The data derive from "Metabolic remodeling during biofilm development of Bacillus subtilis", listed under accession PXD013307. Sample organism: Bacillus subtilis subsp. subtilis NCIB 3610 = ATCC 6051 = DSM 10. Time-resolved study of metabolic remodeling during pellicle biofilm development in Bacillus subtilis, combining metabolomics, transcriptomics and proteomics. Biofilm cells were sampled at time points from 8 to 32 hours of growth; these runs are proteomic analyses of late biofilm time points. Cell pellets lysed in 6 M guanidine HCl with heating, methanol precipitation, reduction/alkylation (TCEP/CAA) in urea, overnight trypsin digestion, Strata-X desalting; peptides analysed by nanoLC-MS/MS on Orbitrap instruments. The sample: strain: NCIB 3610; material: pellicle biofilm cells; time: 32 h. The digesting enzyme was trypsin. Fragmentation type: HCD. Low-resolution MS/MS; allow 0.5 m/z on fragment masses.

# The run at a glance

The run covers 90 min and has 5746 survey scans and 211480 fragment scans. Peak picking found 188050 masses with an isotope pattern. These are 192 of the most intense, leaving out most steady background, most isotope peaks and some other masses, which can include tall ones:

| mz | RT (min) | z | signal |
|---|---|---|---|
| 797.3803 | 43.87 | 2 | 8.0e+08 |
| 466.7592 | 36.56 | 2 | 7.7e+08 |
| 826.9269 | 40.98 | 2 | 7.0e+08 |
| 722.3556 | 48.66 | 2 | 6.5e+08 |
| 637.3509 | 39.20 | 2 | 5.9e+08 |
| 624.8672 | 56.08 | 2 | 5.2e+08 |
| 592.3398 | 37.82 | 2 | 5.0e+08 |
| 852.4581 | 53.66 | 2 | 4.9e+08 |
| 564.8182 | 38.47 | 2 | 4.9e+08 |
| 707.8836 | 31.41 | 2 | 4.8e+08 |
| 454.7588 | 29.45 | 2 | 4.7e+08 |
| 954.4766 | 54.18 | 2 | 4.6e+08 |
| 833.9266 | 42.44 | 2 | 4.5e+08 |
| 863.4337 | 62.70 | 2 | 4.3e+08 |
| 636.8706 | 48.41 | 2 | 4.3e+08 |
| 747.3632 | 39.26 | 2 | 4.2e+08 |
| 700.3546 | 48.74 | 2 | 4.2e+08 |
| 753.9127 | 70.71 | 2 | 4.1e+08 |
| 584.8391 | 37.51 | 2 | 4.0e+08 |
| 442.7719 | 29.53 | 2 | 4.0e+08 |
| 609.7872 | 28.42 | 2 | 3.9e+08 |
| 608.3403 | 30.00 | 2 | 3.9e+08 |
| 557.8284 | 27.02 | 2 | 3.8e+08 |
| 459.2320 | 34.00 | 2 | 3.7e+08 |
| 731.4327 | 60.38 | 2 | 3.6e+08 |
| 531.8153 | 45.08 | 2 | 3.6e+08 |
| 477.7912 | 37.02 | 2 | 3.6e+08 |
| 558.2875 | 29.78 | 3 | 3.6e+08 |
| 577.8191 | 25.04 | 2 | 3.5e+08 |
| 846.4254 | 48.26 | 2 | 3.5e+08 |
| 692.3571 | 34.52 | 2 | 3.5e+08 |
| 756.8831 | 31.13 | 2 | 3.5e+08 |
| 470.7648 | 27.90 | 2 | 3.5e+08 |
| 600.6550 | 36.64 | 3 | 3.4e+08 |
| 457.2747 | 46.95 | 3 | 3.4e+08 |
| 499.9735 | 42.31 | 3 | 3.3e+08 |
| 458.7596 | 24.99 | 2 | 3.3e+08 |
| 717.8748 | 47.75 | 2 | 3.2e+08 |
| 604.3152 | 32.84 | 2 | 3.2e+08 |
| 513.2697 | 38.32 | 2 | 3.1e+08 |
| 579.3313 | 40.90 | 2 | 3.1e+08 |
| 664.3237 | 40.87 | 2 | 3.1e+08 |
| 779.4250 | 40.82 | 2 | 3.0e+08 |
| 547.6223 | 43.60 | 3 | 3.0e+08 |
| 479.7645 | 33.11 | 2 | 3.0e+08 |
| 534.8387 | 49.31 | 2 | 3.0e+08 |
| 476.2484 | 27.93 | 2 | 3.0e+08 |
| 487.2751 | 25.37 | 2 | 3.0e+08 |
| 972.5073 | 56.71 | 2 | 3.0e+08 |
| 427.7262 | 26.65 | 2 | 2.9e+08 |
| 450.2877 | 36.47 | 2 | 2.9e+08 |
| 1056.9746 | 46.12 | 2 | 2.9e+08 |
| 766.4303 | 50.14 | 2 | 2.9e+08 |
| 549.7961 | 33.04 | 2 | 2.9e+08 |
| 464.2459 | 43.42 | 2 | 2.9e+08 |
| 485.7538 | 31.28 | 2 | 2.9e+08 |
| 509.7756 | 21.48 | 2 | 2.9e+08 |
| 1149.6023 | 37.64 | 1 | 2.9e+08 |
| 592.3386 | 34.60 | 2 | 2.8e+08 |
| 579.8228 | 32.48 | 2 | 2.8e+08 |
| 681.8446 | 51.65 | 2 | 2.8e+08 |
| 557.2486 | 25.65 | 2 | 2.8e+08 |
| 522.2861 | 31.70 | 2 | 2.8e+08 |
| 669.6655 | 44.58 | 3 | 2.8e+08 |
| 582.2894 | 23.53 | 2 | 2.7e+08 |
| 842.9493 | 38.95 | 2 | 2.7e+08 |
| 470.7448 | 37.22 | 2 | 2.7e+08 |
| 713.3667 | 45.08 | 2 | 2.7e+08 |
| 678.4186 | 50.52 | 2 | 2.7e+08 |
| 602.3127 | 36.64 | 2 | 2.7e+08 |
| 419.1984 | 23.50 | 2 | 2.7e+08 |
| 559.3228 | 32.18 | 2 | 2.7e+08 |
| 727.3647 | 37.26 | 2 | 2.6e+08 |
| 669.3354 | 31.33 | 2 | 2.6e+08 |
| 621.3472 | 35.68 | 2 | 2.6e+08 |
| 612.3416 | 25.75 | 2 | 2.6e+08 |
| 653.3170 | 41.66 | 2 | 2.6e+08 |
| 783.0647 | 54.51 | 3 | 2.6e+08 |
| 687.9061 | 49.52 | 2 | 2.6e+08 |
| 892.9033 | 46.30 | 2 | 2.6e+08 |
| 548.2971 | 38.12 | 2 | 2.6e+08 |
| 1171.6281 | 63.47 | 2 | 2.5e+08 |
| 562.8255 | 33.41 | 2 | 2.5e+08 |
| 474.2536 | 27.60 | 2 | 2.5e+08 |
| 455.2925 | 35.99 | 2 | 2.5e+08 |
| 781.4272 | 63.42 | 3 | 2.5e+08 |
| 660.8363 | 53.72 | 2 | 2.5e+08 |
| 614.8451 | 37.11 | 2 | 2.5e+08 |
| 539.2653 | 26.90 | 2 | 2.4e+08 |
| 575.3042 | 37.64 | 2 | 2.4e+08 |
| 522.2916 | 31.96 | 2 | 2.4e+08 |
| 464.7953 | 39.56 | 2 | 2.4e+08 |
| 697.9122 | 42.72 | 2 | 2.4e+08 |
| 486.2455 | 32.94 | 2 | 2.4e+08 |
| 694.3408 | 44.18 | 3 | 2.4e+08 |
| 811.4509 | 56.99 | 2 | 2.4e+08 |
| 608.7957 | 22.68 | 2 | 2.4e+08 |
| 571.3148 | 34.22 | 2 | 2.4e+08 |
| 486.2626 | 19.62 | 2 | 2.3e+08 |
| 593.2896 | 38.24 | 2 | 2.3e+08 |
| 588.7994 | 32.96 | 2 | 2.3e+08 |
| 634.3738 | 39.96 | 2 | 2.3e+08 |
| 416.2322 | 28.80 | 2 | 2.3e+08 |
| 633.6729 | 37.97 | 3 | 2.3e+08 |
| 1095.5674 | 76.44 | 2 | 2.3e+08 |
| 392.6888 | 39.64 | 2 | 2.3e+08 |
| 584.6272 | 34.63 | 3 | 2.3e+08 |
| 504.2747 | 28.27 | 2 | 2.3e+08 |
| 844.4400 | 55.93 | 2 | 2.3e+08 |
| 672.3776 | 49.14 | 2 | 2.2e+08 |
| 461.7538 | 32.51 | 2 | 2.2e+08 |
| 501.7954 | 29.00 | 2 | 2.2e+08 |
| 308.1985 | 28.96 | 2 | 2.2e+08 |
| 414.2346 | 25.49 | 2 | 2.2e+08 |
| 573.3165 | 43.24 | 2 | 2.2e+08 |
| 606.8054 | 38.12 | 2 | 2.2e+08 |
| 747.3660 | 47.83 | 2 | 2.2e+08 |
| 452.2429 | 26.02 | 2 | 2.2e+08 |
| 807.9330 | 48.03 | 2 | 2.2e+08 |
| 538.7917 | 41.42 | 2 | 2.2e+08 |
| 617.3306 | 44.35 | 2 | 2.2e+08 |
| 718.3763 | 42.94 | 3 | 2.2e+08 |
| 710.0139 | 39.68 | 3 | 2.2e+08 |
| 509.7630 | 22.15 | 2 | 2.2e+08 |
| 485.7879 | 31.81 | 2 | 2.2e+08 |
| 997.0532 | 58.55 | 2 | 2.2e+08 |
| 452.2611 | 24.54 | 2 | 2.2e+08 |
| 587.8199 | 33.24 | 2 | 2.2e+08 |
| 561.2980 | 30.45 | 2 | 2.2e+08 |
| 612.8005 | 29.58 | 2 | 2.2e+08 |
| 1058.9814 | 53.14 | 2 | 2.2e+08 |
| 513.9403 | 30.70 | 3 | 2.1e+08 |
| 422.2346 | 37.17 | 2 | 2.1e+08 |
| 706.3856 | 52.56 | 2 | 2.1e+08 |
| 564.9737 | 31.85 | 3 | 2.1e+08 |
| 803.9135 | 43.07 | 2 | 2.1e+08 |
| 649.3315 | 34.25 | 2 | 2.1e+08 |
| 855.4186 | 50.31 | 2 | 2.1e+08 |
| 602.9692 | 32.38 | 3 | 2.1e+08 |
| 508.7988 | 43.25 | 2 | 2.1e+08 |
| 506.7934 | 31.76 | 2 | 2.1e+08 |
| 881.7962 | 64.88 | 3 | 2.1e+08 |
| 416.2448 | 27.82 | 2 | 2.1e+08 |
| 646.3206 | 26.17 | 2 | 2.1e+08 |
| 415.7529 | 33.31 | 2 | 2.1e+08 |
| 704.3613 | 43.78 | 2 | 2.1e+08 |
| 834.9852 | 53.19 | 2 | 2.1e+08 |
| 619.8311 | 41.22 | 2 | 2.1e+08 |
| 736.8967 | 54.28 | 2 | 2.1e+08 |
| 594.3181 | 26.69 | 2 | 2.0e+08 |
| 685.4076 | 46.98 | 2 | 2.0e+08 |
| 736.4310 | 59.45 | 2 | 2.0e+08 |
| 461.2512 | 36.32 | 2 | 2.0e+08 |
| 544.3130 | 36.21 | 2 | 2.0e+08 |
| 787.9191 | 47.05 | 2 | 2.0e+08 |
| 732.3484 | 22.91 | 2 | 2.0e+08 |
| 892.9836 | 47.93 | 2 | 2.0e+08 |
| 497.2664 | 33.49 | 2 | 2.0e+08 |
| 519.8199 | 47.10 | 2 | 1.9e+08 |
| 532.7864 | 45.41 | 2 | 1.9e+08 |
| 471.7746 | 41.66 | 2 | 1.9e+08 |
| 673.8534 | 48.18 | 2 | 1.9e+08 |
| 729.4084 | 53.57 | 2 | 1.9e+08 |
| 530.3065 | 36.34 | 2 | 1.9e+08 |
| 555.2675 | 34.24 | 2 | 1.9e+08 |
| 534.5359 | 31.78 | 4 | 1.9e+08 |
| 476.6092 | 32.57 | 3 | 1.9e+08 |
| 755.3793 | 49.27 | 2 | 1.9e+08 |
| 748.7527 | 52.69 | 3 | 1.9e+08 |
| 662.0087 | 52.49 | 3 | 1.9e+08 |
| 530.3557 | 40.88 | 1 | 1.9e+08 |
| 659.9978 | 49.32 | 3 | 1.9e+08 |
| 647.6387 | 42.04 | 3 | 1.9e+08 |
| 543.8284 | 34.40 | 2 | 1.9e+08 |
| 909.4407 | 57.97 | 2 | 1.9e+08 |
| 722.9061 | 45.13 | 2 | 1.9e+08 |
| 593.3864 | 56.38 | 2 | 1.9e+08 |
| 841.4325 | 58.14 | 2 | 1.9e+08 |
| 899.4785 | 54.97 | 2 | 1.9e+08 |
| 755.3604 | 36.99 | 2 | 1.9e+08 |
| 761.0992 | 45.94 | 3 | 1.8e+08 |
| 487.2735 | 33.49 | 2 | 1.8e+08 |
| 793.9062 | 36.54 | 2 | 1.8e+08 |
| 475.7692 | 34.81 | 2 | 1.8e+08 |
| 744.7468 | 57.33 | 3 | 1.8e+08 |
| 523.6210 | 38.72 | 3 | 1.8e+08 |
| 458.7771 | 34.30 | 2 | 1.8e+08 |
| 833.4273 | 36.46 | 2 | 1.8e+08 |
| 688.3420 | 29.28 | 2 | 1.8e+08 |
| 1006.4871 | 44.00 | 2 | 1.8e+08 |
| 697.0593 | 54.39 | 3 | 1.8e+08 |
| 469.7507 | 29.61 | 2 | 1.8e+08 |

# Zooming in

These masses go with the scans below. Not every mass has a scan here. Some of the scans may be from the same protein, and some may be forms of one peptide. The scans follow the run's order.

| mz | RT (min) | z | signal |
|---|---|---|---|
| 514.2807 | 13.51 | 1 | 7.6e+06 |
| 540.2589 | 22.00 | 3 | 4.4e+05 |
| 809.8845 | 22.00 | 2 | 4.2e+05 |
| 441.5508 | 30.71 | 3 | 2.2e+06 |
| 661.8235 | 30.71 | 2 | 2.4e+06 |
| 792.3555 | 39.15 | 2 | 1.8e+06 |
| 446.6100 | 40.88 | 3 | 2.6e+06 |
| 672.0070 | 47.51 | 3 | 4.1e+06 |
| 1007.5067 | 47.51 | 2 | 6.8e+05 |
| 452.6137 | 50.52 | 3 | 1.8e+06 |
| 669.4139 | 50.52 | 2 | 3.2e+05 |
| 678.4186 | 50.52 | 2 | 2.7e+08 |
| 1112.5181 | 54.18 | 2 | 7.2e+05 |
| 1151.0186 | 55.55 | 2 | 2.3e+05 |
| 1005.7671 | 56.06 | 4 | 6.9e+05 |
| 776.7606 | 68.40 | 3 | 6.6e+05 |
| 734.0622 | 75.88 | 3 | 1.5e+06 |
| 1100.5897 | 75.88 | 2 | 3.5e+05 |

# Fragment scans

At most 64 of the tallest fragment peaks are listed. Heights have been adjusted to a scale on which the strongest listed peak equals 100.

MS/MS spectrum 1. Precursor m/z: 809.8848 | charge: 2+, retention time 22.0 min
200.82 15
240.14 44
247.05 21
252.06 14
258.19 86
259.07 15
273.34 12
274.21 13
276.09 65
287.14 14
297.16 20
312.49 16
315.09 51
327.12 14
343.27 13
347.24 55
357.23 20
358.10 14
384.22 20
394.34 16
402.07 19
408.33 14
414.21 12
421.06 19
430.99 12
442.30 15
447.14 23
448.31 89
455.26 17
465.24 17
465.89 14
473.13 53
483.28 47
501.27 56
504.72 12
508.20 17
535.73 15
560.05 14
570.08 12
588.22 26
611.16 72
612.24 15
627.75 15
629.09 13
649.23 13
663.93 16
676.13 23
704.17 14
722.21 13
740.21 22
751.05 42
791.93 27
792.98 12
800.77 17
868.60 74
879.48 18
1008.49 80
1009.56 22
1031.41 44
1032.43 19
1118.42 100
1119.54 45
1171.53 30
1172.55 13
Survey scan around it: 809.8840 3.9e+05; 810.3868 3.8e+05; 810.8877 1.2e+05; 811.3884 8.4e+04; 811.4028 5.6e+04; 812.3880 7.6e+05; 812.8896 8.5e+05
Identified fragments: 276.09 [y2] | 347.24 [y3] | 448.31 [y4] | 611.16 [y5] | 740.21 [y6] | 868.60 [y8] | 1031.41 [y9] | 1118.42 [y10] | 315.09 [b3] | 402.07 [b4] | 501.27 [b5] | 588.22 [b6] | 879.48 [b9] | 1008.49 [b10] | 1171.53 [b11] | 722.21 [y6-H2O] | 297.16 [b3-H2O] | 384.22 [b4-H2O] | 483.28 [b5-H2O] | 287.14 [a3] | 800.77 [parent-H2O++] | 612.24 [y5 iso1] | 1009.56 [b10 iso1] | 1032.43 [y9 iso1] | 1119.54 [y10 iso1] | 1172.55 [b11 iso1]
Leading candidate: KGESVSYGAEYTAEK, probability 99%

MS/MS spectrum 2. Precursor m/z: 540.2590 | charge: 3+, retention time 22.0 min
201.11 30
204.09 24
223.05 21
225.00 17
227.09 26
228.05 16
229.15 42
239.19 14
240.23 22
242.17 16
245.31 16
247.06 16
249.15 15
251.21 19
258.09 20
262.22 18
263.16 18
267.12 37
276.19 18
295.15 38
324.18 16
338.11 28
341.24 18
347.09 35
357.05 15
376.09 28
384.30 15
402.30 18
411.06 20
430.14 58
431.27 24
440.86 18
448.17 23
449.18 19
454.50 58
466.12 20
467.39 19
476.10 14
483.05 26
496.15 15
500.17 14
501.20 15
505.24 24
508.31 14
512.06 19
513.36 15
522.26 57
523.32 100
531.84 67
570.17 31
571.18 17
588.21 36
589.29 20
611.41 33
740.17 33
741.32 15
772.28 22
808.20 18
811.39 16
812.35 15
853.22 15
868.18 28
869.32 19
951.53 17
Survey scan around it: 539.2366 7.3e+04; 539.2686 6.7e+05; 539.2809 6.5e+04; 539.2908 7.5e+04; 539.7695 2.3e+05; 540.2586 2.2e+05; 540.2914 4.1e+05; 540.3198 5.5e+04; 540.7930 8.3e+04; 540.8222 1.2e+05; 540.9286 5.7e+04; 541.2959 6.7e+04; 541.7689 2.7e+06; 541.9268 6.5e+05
Same neutral mass as scan 1, at another charge and at about the same time. The peaks in common include that scan's b5, b6, y2, y3, y4, y5, y6 and y8.
Identified fragments: 276.19 [y2] | 347.09 [y3] | 448.17 [y4] | 611.41 [y5] | 740.17 [y6] | 811.39 [y7] | 868.18 [y8] | 402.30 [b4] | 501.20 [b5] | 251.21 [b5++] | 588.21 [b6] | 376.09 [b7++] | 808.20 [b8] | 258.09 [y2-H2O] | 570.17 [b6-H2O] | 741.32 [y6 iso1] | 869.32 [y8 iso1]
Leading candidate: KGESVSYGAEYTAEK, probability 99%

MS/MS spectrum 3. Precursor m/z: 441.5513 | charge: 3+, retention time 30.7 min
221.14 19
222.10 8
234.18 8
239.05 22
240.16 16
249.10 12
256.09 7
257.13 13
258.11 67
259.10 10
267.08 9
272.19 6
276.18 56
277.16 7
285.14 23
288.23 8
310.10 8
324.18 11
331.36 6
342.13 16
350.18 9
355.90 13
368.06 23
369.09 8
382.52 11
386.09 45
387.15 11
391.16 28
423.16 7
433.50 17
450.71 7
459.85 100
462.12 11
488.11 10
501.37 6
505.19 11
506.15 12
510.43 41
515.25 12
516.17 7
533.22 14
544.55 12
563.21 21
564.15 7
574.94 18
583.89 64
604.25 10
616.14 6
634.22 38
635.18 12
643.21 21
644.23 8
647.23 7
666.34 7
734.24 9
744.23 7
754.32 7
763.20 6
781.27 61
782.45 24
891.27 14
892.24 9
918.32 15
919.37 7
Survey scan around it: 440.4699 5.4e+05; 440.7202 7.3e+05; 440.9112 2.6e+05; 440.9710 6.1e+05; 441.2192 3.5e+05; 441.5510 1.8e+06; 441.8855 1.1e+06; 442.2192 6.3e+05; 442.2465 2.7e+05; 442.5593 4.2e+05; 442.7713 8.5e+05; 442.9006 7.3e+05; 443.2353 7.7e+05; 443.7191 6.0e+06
Identified fragments: 276.18 [y2] | 391.16 [y3] | 462.12 [y4] | 563.21 [y5] | 634.22 [y6] | 781.27 [y7] | 918.32 [y8] | 459.85 [y8++] | 510.43 [y9++] | 583.89 [y10++] | 258.11 [y2-H2O] | 450.71 [y8-H2O++] | 501.37 [y9-H2O++] | 515.25 [b10-H2O++] | 564.15 [y5 iso1] | 635.18 [y6 iso1] | 782.45 [y7 iso1] | 919.37 [y8 iso1]
Leading candidate: GVFTHFATADEK, probability 99%

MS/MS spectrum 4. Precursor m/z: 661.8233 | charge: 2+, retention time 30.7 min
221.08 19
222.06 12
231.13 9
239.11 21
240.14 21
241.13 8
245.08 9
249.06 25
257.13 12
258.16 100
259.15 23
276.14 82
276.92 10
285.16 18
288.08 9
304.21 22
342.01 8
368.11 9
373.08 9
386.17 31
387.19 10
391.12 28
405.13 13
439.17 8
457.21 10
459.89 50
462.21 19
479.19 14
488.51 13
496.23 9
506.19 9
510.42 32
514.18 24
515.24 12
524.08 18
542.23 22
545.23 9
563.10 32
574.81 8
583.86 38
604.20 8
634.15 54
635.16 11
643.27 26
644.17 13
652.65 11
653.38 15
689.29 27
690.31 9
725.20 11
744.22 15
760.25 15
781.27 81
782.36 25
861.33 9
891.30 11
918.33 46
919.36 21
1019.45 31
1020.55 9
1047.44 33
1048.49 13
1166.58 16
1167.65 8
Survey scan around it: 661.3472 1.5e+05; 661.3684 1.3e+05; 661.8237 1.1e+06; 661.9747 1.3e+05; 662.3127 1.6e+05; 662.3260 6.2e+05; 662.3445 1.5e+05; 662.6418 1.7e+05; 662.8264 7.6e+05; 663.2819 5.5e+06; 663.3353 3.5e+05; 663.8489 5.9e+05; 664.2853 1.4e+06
Same neutral mass as scan 3, in a different charge state and at about the same time. Shared peaks include scan 3's y4, y5, y6, y7, y8, y8++, y9++ and y10++.
Identified fragments: 391.12 [y3] | 462.21 [y4] | 563.10 [y5] | 634.15 [y6] | 781.27 [y7] | 918.33 [y8] | 459.89 [y8++] | 1019.45 [y9] | 510.42 [y9++] | 1166.58 [y10] | 583.86 [y10++] | 304.21 [b3] | 405.13 [b4] | 542.23 [b5] | 689.29 [b6] | 760.25 [b7] | 861.33 [b8] | 1047.44 [b10] | 545.23 [y5-H2O] | 514.18 [a5] | 276.14 [y2 or a3] | 652.65 [parent-H2O++] | 635.16 [y6 iso1] | 690.31 [b6 iso1] | 782.36 [y7 iso1] | 919.36 [y8 iso1] | 1020.55 [y9 iso1] | 1048.49 [b10 iso1] | 1167.65 [y10 iso1]
Leading candidate: GVFTHFATADEK, probability 99%

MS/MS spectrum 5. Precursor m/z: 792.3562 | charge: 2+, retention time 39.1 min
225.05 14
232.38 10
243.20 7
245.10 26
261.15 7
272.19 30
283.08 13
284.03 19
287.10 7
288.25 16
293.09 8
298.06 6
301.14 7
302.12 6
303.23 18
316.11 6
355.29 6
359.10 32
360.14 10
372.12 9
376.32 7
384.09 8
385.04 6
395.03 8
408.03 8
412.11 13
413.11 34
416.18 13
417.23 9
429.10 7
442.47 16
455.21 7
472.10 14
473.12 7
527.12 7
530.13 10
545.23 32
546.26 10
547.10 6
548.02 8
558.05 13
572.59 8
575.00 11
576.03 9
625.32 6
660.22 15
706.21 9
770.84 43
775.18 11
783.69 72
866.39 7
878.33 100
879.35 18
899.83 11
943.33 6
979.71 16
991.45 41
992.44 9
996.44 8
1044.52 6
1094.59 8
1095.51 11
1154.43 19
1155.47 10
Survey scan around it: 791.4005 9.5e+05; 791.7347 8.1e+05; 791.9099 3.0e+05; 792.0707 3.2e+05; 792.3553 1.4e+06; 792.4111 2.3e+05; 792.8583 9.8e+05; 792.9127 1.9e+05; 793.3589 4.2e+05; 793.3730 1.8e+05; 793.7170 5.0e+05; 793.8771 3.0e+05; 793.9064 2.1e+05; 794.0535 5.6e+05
Identified fragments: 303.23 [y3] | 416.18 [y4] | 545.23 [y5] | 660.22 [y6] | 878.33 [y8] | 991.45 [y9] | 1154.43 [y10] | 301.14 [b3] | 706.21 [b6] | 283.08 [b3-H2O] | 284.03 [b3-NH3] | 412.11 [b4-H2O] | 413.11 [b4-NH3] | 775.18 [b7-H2O] | 783.69 [parent-H2O++] | 546.26 [y5 iso1] | 879.35 [y8 iso1] | 992.44 [y9 iso1] | 1155.47 [y10 iso1]
Leading candidate: QGDEYISMDEIAGR, probability 99%

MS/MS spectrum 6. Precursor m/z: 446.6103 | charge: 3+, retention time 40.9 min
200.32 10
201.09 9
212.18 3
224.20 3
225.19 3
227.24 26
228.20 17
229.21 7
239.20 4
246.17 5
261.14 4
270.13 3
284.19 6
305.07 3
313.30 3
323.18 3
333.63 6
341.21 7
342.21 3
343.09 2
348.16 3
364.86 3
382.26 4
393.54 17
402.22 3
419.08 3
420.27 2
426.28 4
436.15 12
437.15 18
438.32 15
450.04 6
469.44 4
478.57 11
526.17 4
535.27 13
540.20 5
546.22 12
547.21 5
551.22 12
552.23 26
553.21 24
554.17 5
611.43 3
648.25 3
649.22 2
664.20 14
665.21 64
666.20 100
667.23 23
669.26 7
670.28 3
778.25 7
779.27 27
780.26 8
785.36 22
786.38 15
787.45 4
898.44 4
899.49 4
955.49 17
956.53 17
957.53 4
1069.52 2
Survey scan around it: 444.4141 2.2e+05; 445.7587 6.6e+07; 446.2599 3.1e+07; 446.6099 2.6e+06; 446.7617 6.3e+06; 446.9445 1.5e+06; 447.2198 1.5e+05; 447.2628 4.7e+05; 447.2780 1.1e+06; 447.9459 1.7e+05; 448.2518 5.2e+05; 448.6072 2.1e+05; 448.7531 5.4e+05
Identified fragments: 246.17 [y2] | 402.22 [y4] | 546.22 [y6] | 323.18 [y7++] | 364.86 [y8++] | 785.36 [y9] | 393.54 [y9++] | 898.44 [y10] | 955.49 [y11] | 478.57 [y11++] | 270.13 [b3] | 535.27 [b6-H2O or y12++] | 547.21 [y6 iso1]
Leading candidate: VGLLGLGT(-h2o)VGSGVVK, probability 90%

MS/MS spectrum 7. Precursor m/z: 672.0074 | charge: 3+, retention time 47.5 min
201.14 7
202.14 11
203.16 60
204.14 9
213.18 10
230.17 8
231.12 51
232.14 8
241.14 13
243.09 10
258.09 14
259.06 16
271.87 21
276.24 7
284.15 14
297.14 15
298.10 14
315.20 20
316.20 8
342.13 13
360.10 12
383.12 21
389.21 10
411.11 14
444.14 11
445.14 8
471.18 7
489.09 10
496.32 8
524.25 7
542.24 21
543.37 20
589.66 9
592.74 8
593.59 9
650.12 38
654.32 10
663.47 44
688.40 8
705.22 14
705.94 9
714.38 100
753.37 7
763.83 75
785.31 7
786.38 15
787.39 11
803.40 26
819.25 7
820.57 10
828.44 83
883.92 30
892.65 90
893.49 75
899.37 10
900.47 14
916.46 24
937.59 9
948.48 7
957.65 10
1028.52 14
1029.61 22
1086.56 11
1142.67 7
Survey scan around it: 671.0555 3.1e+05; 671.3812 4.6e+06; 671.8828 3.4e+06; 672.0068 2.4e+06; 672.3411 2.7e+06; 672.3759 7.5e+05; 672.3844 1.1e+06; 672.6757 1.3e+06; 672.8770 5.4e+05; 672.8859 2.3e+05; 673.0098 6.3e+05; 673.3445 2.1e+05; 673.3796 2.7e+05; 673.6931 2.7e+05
Identified fragments: 542.24 [y4] | 592.74 [y10++] | 650.12 [y11++] | 714.38 [y12++] | 763.83 [y13++] | 828.44 [y14++] | 892.65 [y15++] | 231.12 [b2] | 360.10 [b3] | 489.09 [b4] | 524.25 [y4-H2O] | 753.37 [y6-NH3] | 342.13 [b3-H2O] | 471.18 [b4-H2O] | 203.16 [a2] | 688.40 [a6] | 271.87 [y4++ or y2]
Leading candidate: TEEEVQNVMAILDRNPR, probability 99%

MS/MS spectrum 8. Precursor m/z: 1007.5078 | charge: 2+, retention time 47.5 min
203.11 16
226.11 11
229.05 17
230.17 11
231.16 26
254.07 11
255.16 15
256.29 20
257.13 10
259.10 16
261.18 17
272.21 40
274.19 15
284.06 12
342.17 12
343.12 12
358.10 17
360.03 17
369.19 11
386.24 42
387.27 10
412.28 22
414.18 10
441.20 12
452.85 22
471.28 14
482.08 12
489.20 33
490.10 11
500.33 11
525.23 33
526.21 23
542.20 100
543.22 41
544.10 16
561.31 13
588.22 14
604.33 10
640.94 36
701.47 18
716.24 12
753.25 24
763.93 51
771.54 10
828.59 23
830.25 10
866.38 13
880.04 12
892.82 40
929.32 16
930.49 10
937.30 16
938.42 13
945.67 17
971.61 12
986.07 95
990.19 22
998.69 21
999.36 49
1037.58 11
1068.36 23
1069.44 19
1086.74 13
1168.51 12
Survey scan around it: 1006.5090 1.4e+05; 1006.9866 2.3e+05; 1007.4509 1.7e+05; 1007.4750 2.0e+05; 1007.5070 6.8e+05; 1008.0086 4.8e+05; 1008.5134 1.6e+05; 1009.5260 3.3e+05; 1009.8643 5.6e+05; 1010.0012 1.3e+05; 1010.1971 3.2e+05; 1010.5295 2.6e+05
The same neutral mass as scan 7, at another charge and at about the same time. Shared peaks include that scan's b2, b3, b4, y4 and y15++.
Identified fragments: 272.21 [y2] | 386.24 [y3] | 542.20 [y4] | 892.82 [y15++] | 231.16 [b2] | 360.03 [b3] | 489.20 [b4] | 588.22 [b5] | 716.24 [b6] | 830.25 [b7] | 929.32 [b8] | 255.16 [y2-NH3] | 369.19 [y3-NH3] | 342.17 [b3-H2O] | 471.28 [b4-H2O] | 203.11 [a2] | 998.69 [parent-H2O++] | 999.36 [parent-NH3++] | 387.27 [y3 iso1] | 490.10 [b4 iso1] | 543.22 [y4 iso1] | 930.49 [b8 iso1]
Leading candidate: TEEEVQNVMAILDRNPR, probability 99%

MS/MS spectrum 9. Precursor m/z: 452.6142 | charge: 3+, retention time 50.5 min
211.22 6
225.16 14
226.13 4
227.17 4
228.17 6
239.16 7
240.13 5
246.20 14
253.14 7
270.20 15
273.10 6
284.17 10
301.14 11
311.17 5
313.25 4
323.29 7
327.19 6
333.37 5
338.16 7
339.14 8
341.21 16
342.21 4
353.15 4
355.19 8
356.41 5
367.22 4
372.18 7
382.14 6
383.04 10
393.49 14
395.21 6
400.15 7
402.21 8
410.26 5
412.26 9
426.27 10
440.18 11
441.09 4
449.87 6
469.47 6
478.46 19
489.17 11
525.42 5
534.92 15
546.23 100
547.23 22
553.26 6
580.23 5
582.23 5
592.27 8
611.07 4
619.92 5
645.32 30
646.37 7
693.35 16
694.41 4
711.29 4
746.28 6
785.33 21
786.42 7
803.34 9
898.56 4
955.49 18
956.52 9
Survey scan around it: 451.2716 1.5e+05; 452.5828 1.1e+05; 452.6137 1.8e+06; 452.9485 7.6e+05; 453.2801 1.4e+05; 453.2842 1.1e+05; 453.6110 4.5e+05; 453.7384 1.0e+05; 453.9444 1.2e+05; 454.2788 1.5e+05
Compared with scan 6, this peptide measures about 18.01 Da heavier. Recurring here: scan 6's b3, y2, y4, y6 and y7++. Shifted by that mass: that scan's y9 to 803.34.
Identified fragments: 246.20 [y2] | 402.21 [y4] | 489.17 [y5] | 546.23 [y6] | 645.32 [y7] | 323.29 [y7++] | 746.28 [y8] | 803.34 [y9] | 270.20 [b3] | 383.04 [b4] | 440.18 [b5] | 553.26 [b6] | 711.29 [b8] | 327.19 [y3-H2O] | 785.33 [y9-H2O] | 955.49 [y11-H2O] | 534.92 [y12-H2O++] | 693.35 [b8-H2O] | 441.09 [b5 iso1] | 547.23 [y6 iso1] | 646.37 [y7 iso1] | 694.41 [b8-H2O iso1] | 786.42 [y9-H2O iso1] | 956.52 [y11-H2O iso1]
Leading candidate: VGLLGLGTVGSGVVK, probability 99%

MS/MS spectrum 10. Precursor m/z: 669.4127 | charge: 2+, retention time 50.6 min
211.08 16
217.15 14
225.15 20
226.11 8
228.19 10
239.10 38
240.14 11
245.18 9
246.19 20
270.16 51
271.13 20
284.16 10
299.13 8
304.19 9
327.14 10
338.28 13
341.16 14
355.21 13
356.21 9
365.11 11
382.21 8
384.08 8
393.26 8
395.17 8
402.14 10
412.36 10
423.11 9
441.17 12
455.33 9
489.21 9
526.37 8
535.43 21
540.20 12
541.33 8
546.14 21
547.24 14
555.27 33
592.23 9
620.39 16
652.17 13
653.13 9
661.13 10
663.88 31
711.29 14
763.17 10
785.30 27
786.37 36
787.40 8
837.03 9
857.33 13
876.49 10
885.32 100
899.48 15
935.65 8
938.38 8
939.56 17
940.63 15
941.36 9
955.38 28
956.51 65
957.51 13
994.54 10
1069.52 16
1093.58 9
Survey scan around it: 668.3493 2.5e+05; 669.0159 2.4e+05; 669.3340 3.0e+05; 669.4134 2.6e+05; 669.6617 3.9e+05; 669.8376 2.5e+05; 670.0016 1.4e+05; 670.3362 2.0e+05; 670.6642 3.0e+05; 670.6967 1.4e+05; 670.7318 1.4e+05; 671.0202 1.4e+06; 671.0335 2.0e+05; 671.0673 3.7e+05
Same neutral mass as scan 6, at another charge, but 10 min later. The peaks in common include that scan's b3, y2, y4, y6, y9, y9++ and y11.
Identified fragments: 246.19 [y2] | 402.14 [y4] | 489.21 [y5] | 546.14 [y6] | 785.30 [y9] | 393.26 [y9++] | 955.38 [y11] | 270.16 [b3] | 327.14 [y3-H2O] | 711.29 [y8-NH3] | 938.38 [y11-NH3] | 365.11 [b4-H2O] | 592.23 [b7-H2O] | 355.21 [a4] | 384.08 [y4-H2O or y9-H2O++]
Leading candidate: VGLLGLGT(-h2o)VGSGVVK, probability 70%

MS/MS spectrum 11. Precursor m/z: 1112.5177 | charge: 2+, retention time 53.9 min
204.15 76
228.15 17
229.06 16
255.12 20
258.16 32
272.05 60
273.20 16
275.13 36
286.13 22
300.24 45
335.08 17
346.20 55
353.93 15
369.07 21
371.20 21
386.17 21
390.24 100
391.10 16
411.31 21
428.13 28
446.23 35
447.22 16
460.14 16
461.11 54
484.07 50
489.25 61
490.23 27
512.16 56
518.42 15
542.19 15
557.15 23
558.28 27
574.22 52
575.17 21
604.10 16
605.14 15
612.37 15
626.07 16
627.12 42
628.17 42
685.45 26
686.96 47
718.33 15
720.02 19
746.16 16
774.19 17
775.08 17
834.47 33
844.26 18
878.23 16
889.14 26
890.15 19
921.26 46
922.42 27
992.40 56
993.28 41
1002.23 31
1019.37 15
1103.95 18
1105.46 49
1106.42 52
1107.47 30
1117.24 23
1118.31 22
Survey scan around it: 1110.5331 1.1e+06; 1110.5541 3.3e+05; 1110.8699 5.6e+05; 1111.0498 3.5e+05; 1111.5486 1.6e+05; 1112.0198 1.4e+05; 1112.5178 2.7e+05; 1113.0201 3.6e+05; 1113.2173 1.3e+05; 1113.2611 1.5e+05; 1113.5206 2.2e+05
Identified fragments: no assignments
Leading candidate: no reliable match

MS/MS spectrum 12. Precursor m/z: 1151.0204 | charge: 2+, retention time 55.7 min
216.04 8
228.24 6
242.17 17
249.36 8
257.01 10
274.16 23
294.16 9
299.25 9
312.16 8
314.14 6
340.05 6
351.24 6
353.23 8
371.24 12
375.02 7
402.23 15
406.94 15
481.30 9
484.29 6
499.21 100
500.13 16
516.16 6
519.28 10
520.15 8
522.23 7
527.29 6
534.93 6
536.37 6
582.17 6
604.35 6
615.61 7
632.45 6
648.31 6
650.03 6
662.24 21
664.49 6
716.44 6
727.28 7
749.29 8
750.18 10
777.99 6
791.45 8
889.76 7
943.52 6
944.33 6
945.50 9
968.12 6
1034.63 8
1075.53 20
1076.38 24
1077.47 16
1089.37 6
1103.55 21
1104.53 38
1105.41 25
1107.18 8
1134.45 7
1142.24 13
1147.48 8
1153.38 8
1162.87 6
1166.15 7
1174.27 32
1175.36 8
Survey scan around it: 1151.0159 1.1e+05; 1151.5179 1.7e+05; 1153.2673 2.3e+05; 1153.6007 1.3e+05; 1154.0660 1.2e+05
Identified fragments: 402.23 [y4] | 499.21 [y5] | 662.24 [y6] | 791.45 [y7] | 1034.63 [y9] | 1147.48 [y10] | 274.16 [b2] | 648.31 [b5] | 481.30 [y5-H2O] | 1142.24 [parent-H2O++] | 500.13 [y5 iso1]
Leading candidate: IC(cam)MDQFMVELDQEYPPGTK, probability 99%

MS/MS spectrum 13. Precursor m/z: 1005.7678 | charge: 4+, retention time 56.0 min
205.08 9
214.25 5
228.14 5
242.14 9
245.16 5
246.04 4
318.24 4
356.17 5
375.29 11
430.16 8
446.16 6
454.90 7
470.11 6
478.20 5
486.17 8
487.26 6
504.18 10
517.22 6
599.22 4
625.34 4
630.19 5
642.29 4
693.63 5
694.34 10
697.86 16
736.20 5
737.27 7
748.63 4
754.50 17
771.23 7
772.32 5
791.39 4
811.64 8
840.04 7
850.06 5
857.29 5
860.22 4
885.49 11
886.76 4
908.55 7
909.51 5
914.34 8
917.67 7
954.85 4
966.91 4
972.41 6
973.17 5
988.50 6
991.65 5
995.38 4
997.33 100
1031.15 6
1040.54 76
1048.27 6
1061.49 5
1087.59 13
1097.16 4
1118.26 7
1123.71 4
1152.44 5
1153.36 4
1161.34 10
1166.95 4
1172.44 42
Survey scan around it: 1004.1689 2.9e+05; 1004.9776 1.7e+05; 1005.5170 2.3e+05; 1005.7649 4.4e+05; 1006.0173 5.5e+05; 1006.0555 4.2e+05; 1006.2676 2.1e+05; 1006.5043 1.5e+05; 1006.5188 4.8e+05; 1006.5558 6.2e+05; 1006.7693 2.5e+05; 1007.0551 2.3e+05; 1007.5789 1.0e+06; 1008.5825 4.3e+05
Identified fragments: 908.55 [y8] | 1040.54 [y18++] | 1161.34 [y20++] | 885.49 [y23+++] | 205.08 [b2] | 318.24 [b3] | 375.29 [b4] | 228.14 [y2-H2O] | 754.50 [y7-NH3] | 1087.59 [y19-H2O++] | 909.51 [y8 iso1]
Leading candidate: FGIGMYGLRPSADMSDEIPFQLRPAFTLHSTLSHVK isolated at M+1, probability 90%

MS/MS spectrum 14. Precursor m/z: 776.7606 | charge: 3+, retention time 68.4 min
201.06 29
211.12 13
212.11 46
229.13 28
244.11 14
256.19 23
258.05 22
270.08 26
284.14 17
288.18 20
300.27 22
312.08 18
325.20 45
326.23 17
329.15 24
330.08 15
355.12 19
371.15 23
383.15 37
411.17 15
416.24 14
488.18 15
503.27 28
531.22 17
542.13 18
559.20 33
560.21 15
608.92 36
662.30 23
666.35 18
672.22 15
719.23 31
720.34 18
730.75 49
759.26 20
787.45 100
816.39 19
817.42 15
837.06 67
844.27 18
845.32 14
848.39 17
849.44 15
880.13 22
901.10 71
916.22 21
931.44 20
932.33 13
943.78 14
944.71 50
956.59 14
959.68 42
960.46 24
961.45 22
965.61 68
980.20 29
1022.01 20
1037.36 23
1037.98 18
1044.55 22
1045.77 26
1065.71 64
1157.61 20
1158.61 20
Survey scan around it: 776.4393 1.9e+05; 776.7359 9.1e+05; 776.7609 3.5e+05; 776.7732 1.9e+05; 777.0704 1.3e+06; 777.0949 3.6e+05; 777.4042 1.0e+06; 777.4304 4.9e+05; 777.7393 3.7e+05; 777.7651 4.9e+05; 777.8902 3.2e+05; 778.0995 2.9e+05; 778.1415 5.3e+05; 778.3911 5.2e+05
Identified fragments: 416.24 [y3] | 503.27 [y4] | 816.39 [y7] | 931.44 [y8] | 1044.55 [y9] | 1157.61 [y10] | 880.13 [y16++] | 1037.36 [y20++] | 256.19 [b3] | 371.15 [b4] | 932.33 [y8 iso1]
Leading candidate: AALDAGASC(cam)LAVAILDEAISLRK, probability 90%

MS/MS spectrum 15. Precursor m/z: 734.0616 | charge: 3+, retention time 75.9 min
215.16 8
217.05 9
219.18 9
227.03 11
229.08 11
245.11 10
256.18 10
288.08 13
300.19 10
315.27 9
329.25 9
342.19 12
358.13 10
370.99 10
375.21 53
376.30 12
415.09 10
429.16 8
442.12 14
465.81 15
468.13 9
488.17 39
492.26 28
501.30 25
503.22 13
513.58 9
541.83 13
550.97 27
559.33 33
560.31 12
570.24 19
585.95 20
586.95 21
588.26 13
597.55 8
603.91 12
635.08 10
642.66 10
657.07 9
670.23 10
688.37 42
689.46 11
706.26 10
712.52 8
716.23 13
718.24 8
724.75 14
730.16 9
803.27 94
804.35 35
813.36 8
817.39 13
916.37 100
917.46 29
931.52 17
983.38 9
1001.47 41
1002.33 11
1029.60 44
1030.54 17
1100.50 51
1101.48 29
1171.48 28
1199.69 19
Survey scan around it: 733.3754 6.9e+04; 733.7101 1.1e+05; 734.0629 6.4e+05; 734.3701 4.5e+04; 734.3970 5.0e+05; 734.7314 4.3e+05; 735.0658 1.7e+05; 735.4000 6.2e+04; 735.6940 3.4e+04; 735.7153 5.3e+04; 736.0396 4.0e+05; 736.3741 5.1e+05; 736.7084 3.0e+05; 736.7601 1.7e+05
Against scan 14, the neutral mass is about 128.10 Da lighter. Shared peaks include scan 14's b3. Moved by the same mass: scan 14's y3 to 288.08 (y2 here), y4 to 375.21 (y3 here), y7 to 688.37 (y6 here), y8 to 803.27 (y7 here), y9 to 916.37 (y8 here).
Identified fragments: 288.08 [y2] | 375.21 [y3] | 488.17 [y4] | 559.33 [y5] | 688.37 [y6] | 803.27 [y7] | 916.37 [y8] | 1029.60 [y9] | 1199.69 [y11] | 256.18 [b3] | 442.12 [b5] | 570.24 [b7] | 817.39 [b9] | 1001.47 [b11] | 501.30 [b11++] | 1171.48 [b13] | 358.13 [y3-NH3] | 983.38 [b11-H2O] | 492.26 [b11-H2O++] | 550.97 [b12++ or y10++] | 1100.50 [b12 or y10] | 376.30 [y3 iso1] | 560.31 [y5 iso1] | 689.46 [y6 iso1] | 804.35 [y7 iso1] | 917.46 [y8 iso1] | 1002.33 [b11 iso1] | 1030.54 [y9 iso1]
Leading candidate: AALDAGASC(cam)LAVAILDEAISLR, probability 99%

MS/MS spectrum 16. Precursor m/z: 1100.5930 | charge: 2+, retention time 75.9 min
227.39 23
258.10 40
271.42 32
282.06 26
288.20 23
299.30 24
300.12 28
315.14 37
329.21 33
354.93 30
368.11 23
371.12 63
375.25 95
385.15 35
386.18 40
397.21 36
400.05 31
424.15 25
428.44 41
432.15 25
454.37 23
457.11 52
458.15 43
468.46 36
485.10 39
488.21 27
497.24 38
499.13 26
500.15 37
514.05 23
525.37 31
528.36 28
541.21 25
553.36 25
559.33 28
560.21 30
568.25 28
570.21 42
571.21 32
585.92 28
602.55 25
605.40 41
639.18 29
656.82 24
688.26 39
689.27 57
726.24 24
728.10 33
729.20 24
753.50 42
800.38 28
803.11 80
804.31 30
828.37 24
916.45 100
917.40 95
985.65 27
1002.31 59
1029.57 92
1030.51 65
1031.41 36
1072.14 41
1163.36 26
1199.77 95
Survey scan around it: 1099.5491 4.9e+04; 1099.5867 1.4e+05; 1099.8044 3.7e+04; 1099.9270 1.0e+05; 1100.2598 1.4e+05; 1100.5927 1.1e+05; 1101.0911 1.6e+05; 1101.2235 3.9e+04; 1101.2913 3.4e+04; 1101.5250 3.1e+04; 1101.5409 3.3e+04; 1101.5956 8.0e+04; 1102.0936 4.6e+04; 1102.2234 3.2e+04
Same neutral mass as scan 15, at another charge and at about the same time. The peaks in common include that scan's y2, y3, y4, y5, y6, y8, y9 and y11.
Identified fragments: 288.20 [y2] | 375.25 [y3] | 488.21 [y4] | 559.33 [y5] | 688.26 [y6] | 916.45 [y8] | 1029.57 [y9] | 1199.77 [y11] | 371.12 [b4] | 499.13 [b6] | 570.21 [b7] | 541.21 [y5-H2O] | 424.15 [b5-H2O] | 639.18 [b8-H2O] | 1030.51 [y9 iso1]
Leading candidate: AALDAGASC(cam)LAVAILDEAISLR, probability 99%

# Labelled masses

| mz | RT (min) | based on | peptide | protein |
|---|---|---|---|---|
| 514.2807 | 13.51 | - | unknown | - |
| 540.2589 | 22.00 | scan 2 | KGESVSYGAEYTAEK | alr1 |
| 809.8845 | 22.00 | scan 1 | KGESVSYGAEYTAEK | alr1 |
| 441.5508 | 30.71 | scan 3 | GVFTHFATADEK | alr1 |
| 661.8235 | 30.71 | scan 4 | GVFTHFATADEK | alr1 |
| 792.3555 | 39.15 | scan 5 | QGDEYISMDEIAGR | alr1 |
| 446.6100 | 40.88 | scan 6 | VGLLGLGT(-h2o)VGSGVVK | hom |
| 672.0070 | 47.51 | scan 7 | TEEEVQNVMAILDRNPR | alr1 |
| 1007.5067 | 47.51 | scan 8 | TEEEVQNVMAILDRNPR | alr1 |
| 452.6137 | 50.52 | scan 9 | VGLLGLGTVGSGVVK | hom |
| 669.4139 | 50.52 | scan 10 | VGLLGLGT(-h2o)VGSGVVK (uncertain) | hom, if the peptide is right |
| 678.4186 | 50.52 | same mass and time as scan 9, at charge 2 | VGLLGLGTVGSGVVK | hom |
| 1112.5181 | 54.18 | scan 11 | unknown | - |
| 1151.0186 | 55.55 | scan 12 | IC(cam)MDQFMVELDQEYPPGTK | alr1 |
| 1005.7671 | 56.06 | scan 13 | FGIGMYGLRPSADMSDEIPFQLRPAFTLHSTLSHVK isolated at M+1 | alr1 |
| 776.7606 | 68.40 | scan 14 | AALDAGASC(cam)LAVAILDEAISLRK | alr1 |
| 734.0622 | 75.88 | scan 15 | AALDAGASC(cam)LAVAILDEAISLR | alr1 |
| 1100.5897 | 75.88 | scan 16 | AALDAGASC(cam)LAVAILDEAISLR | alr1 |

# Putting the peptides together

- Scans 1, 2, 3, 4, 5, 7, 8, 12, 13, 14, 15 and 16: 8 peptides of Alanine racemase 1 (alr1, P10725). These scans cover residues 55-77, 142-158, 163-174, 221-256, 260-274, 311-329 and 336-349 of its 389 residues.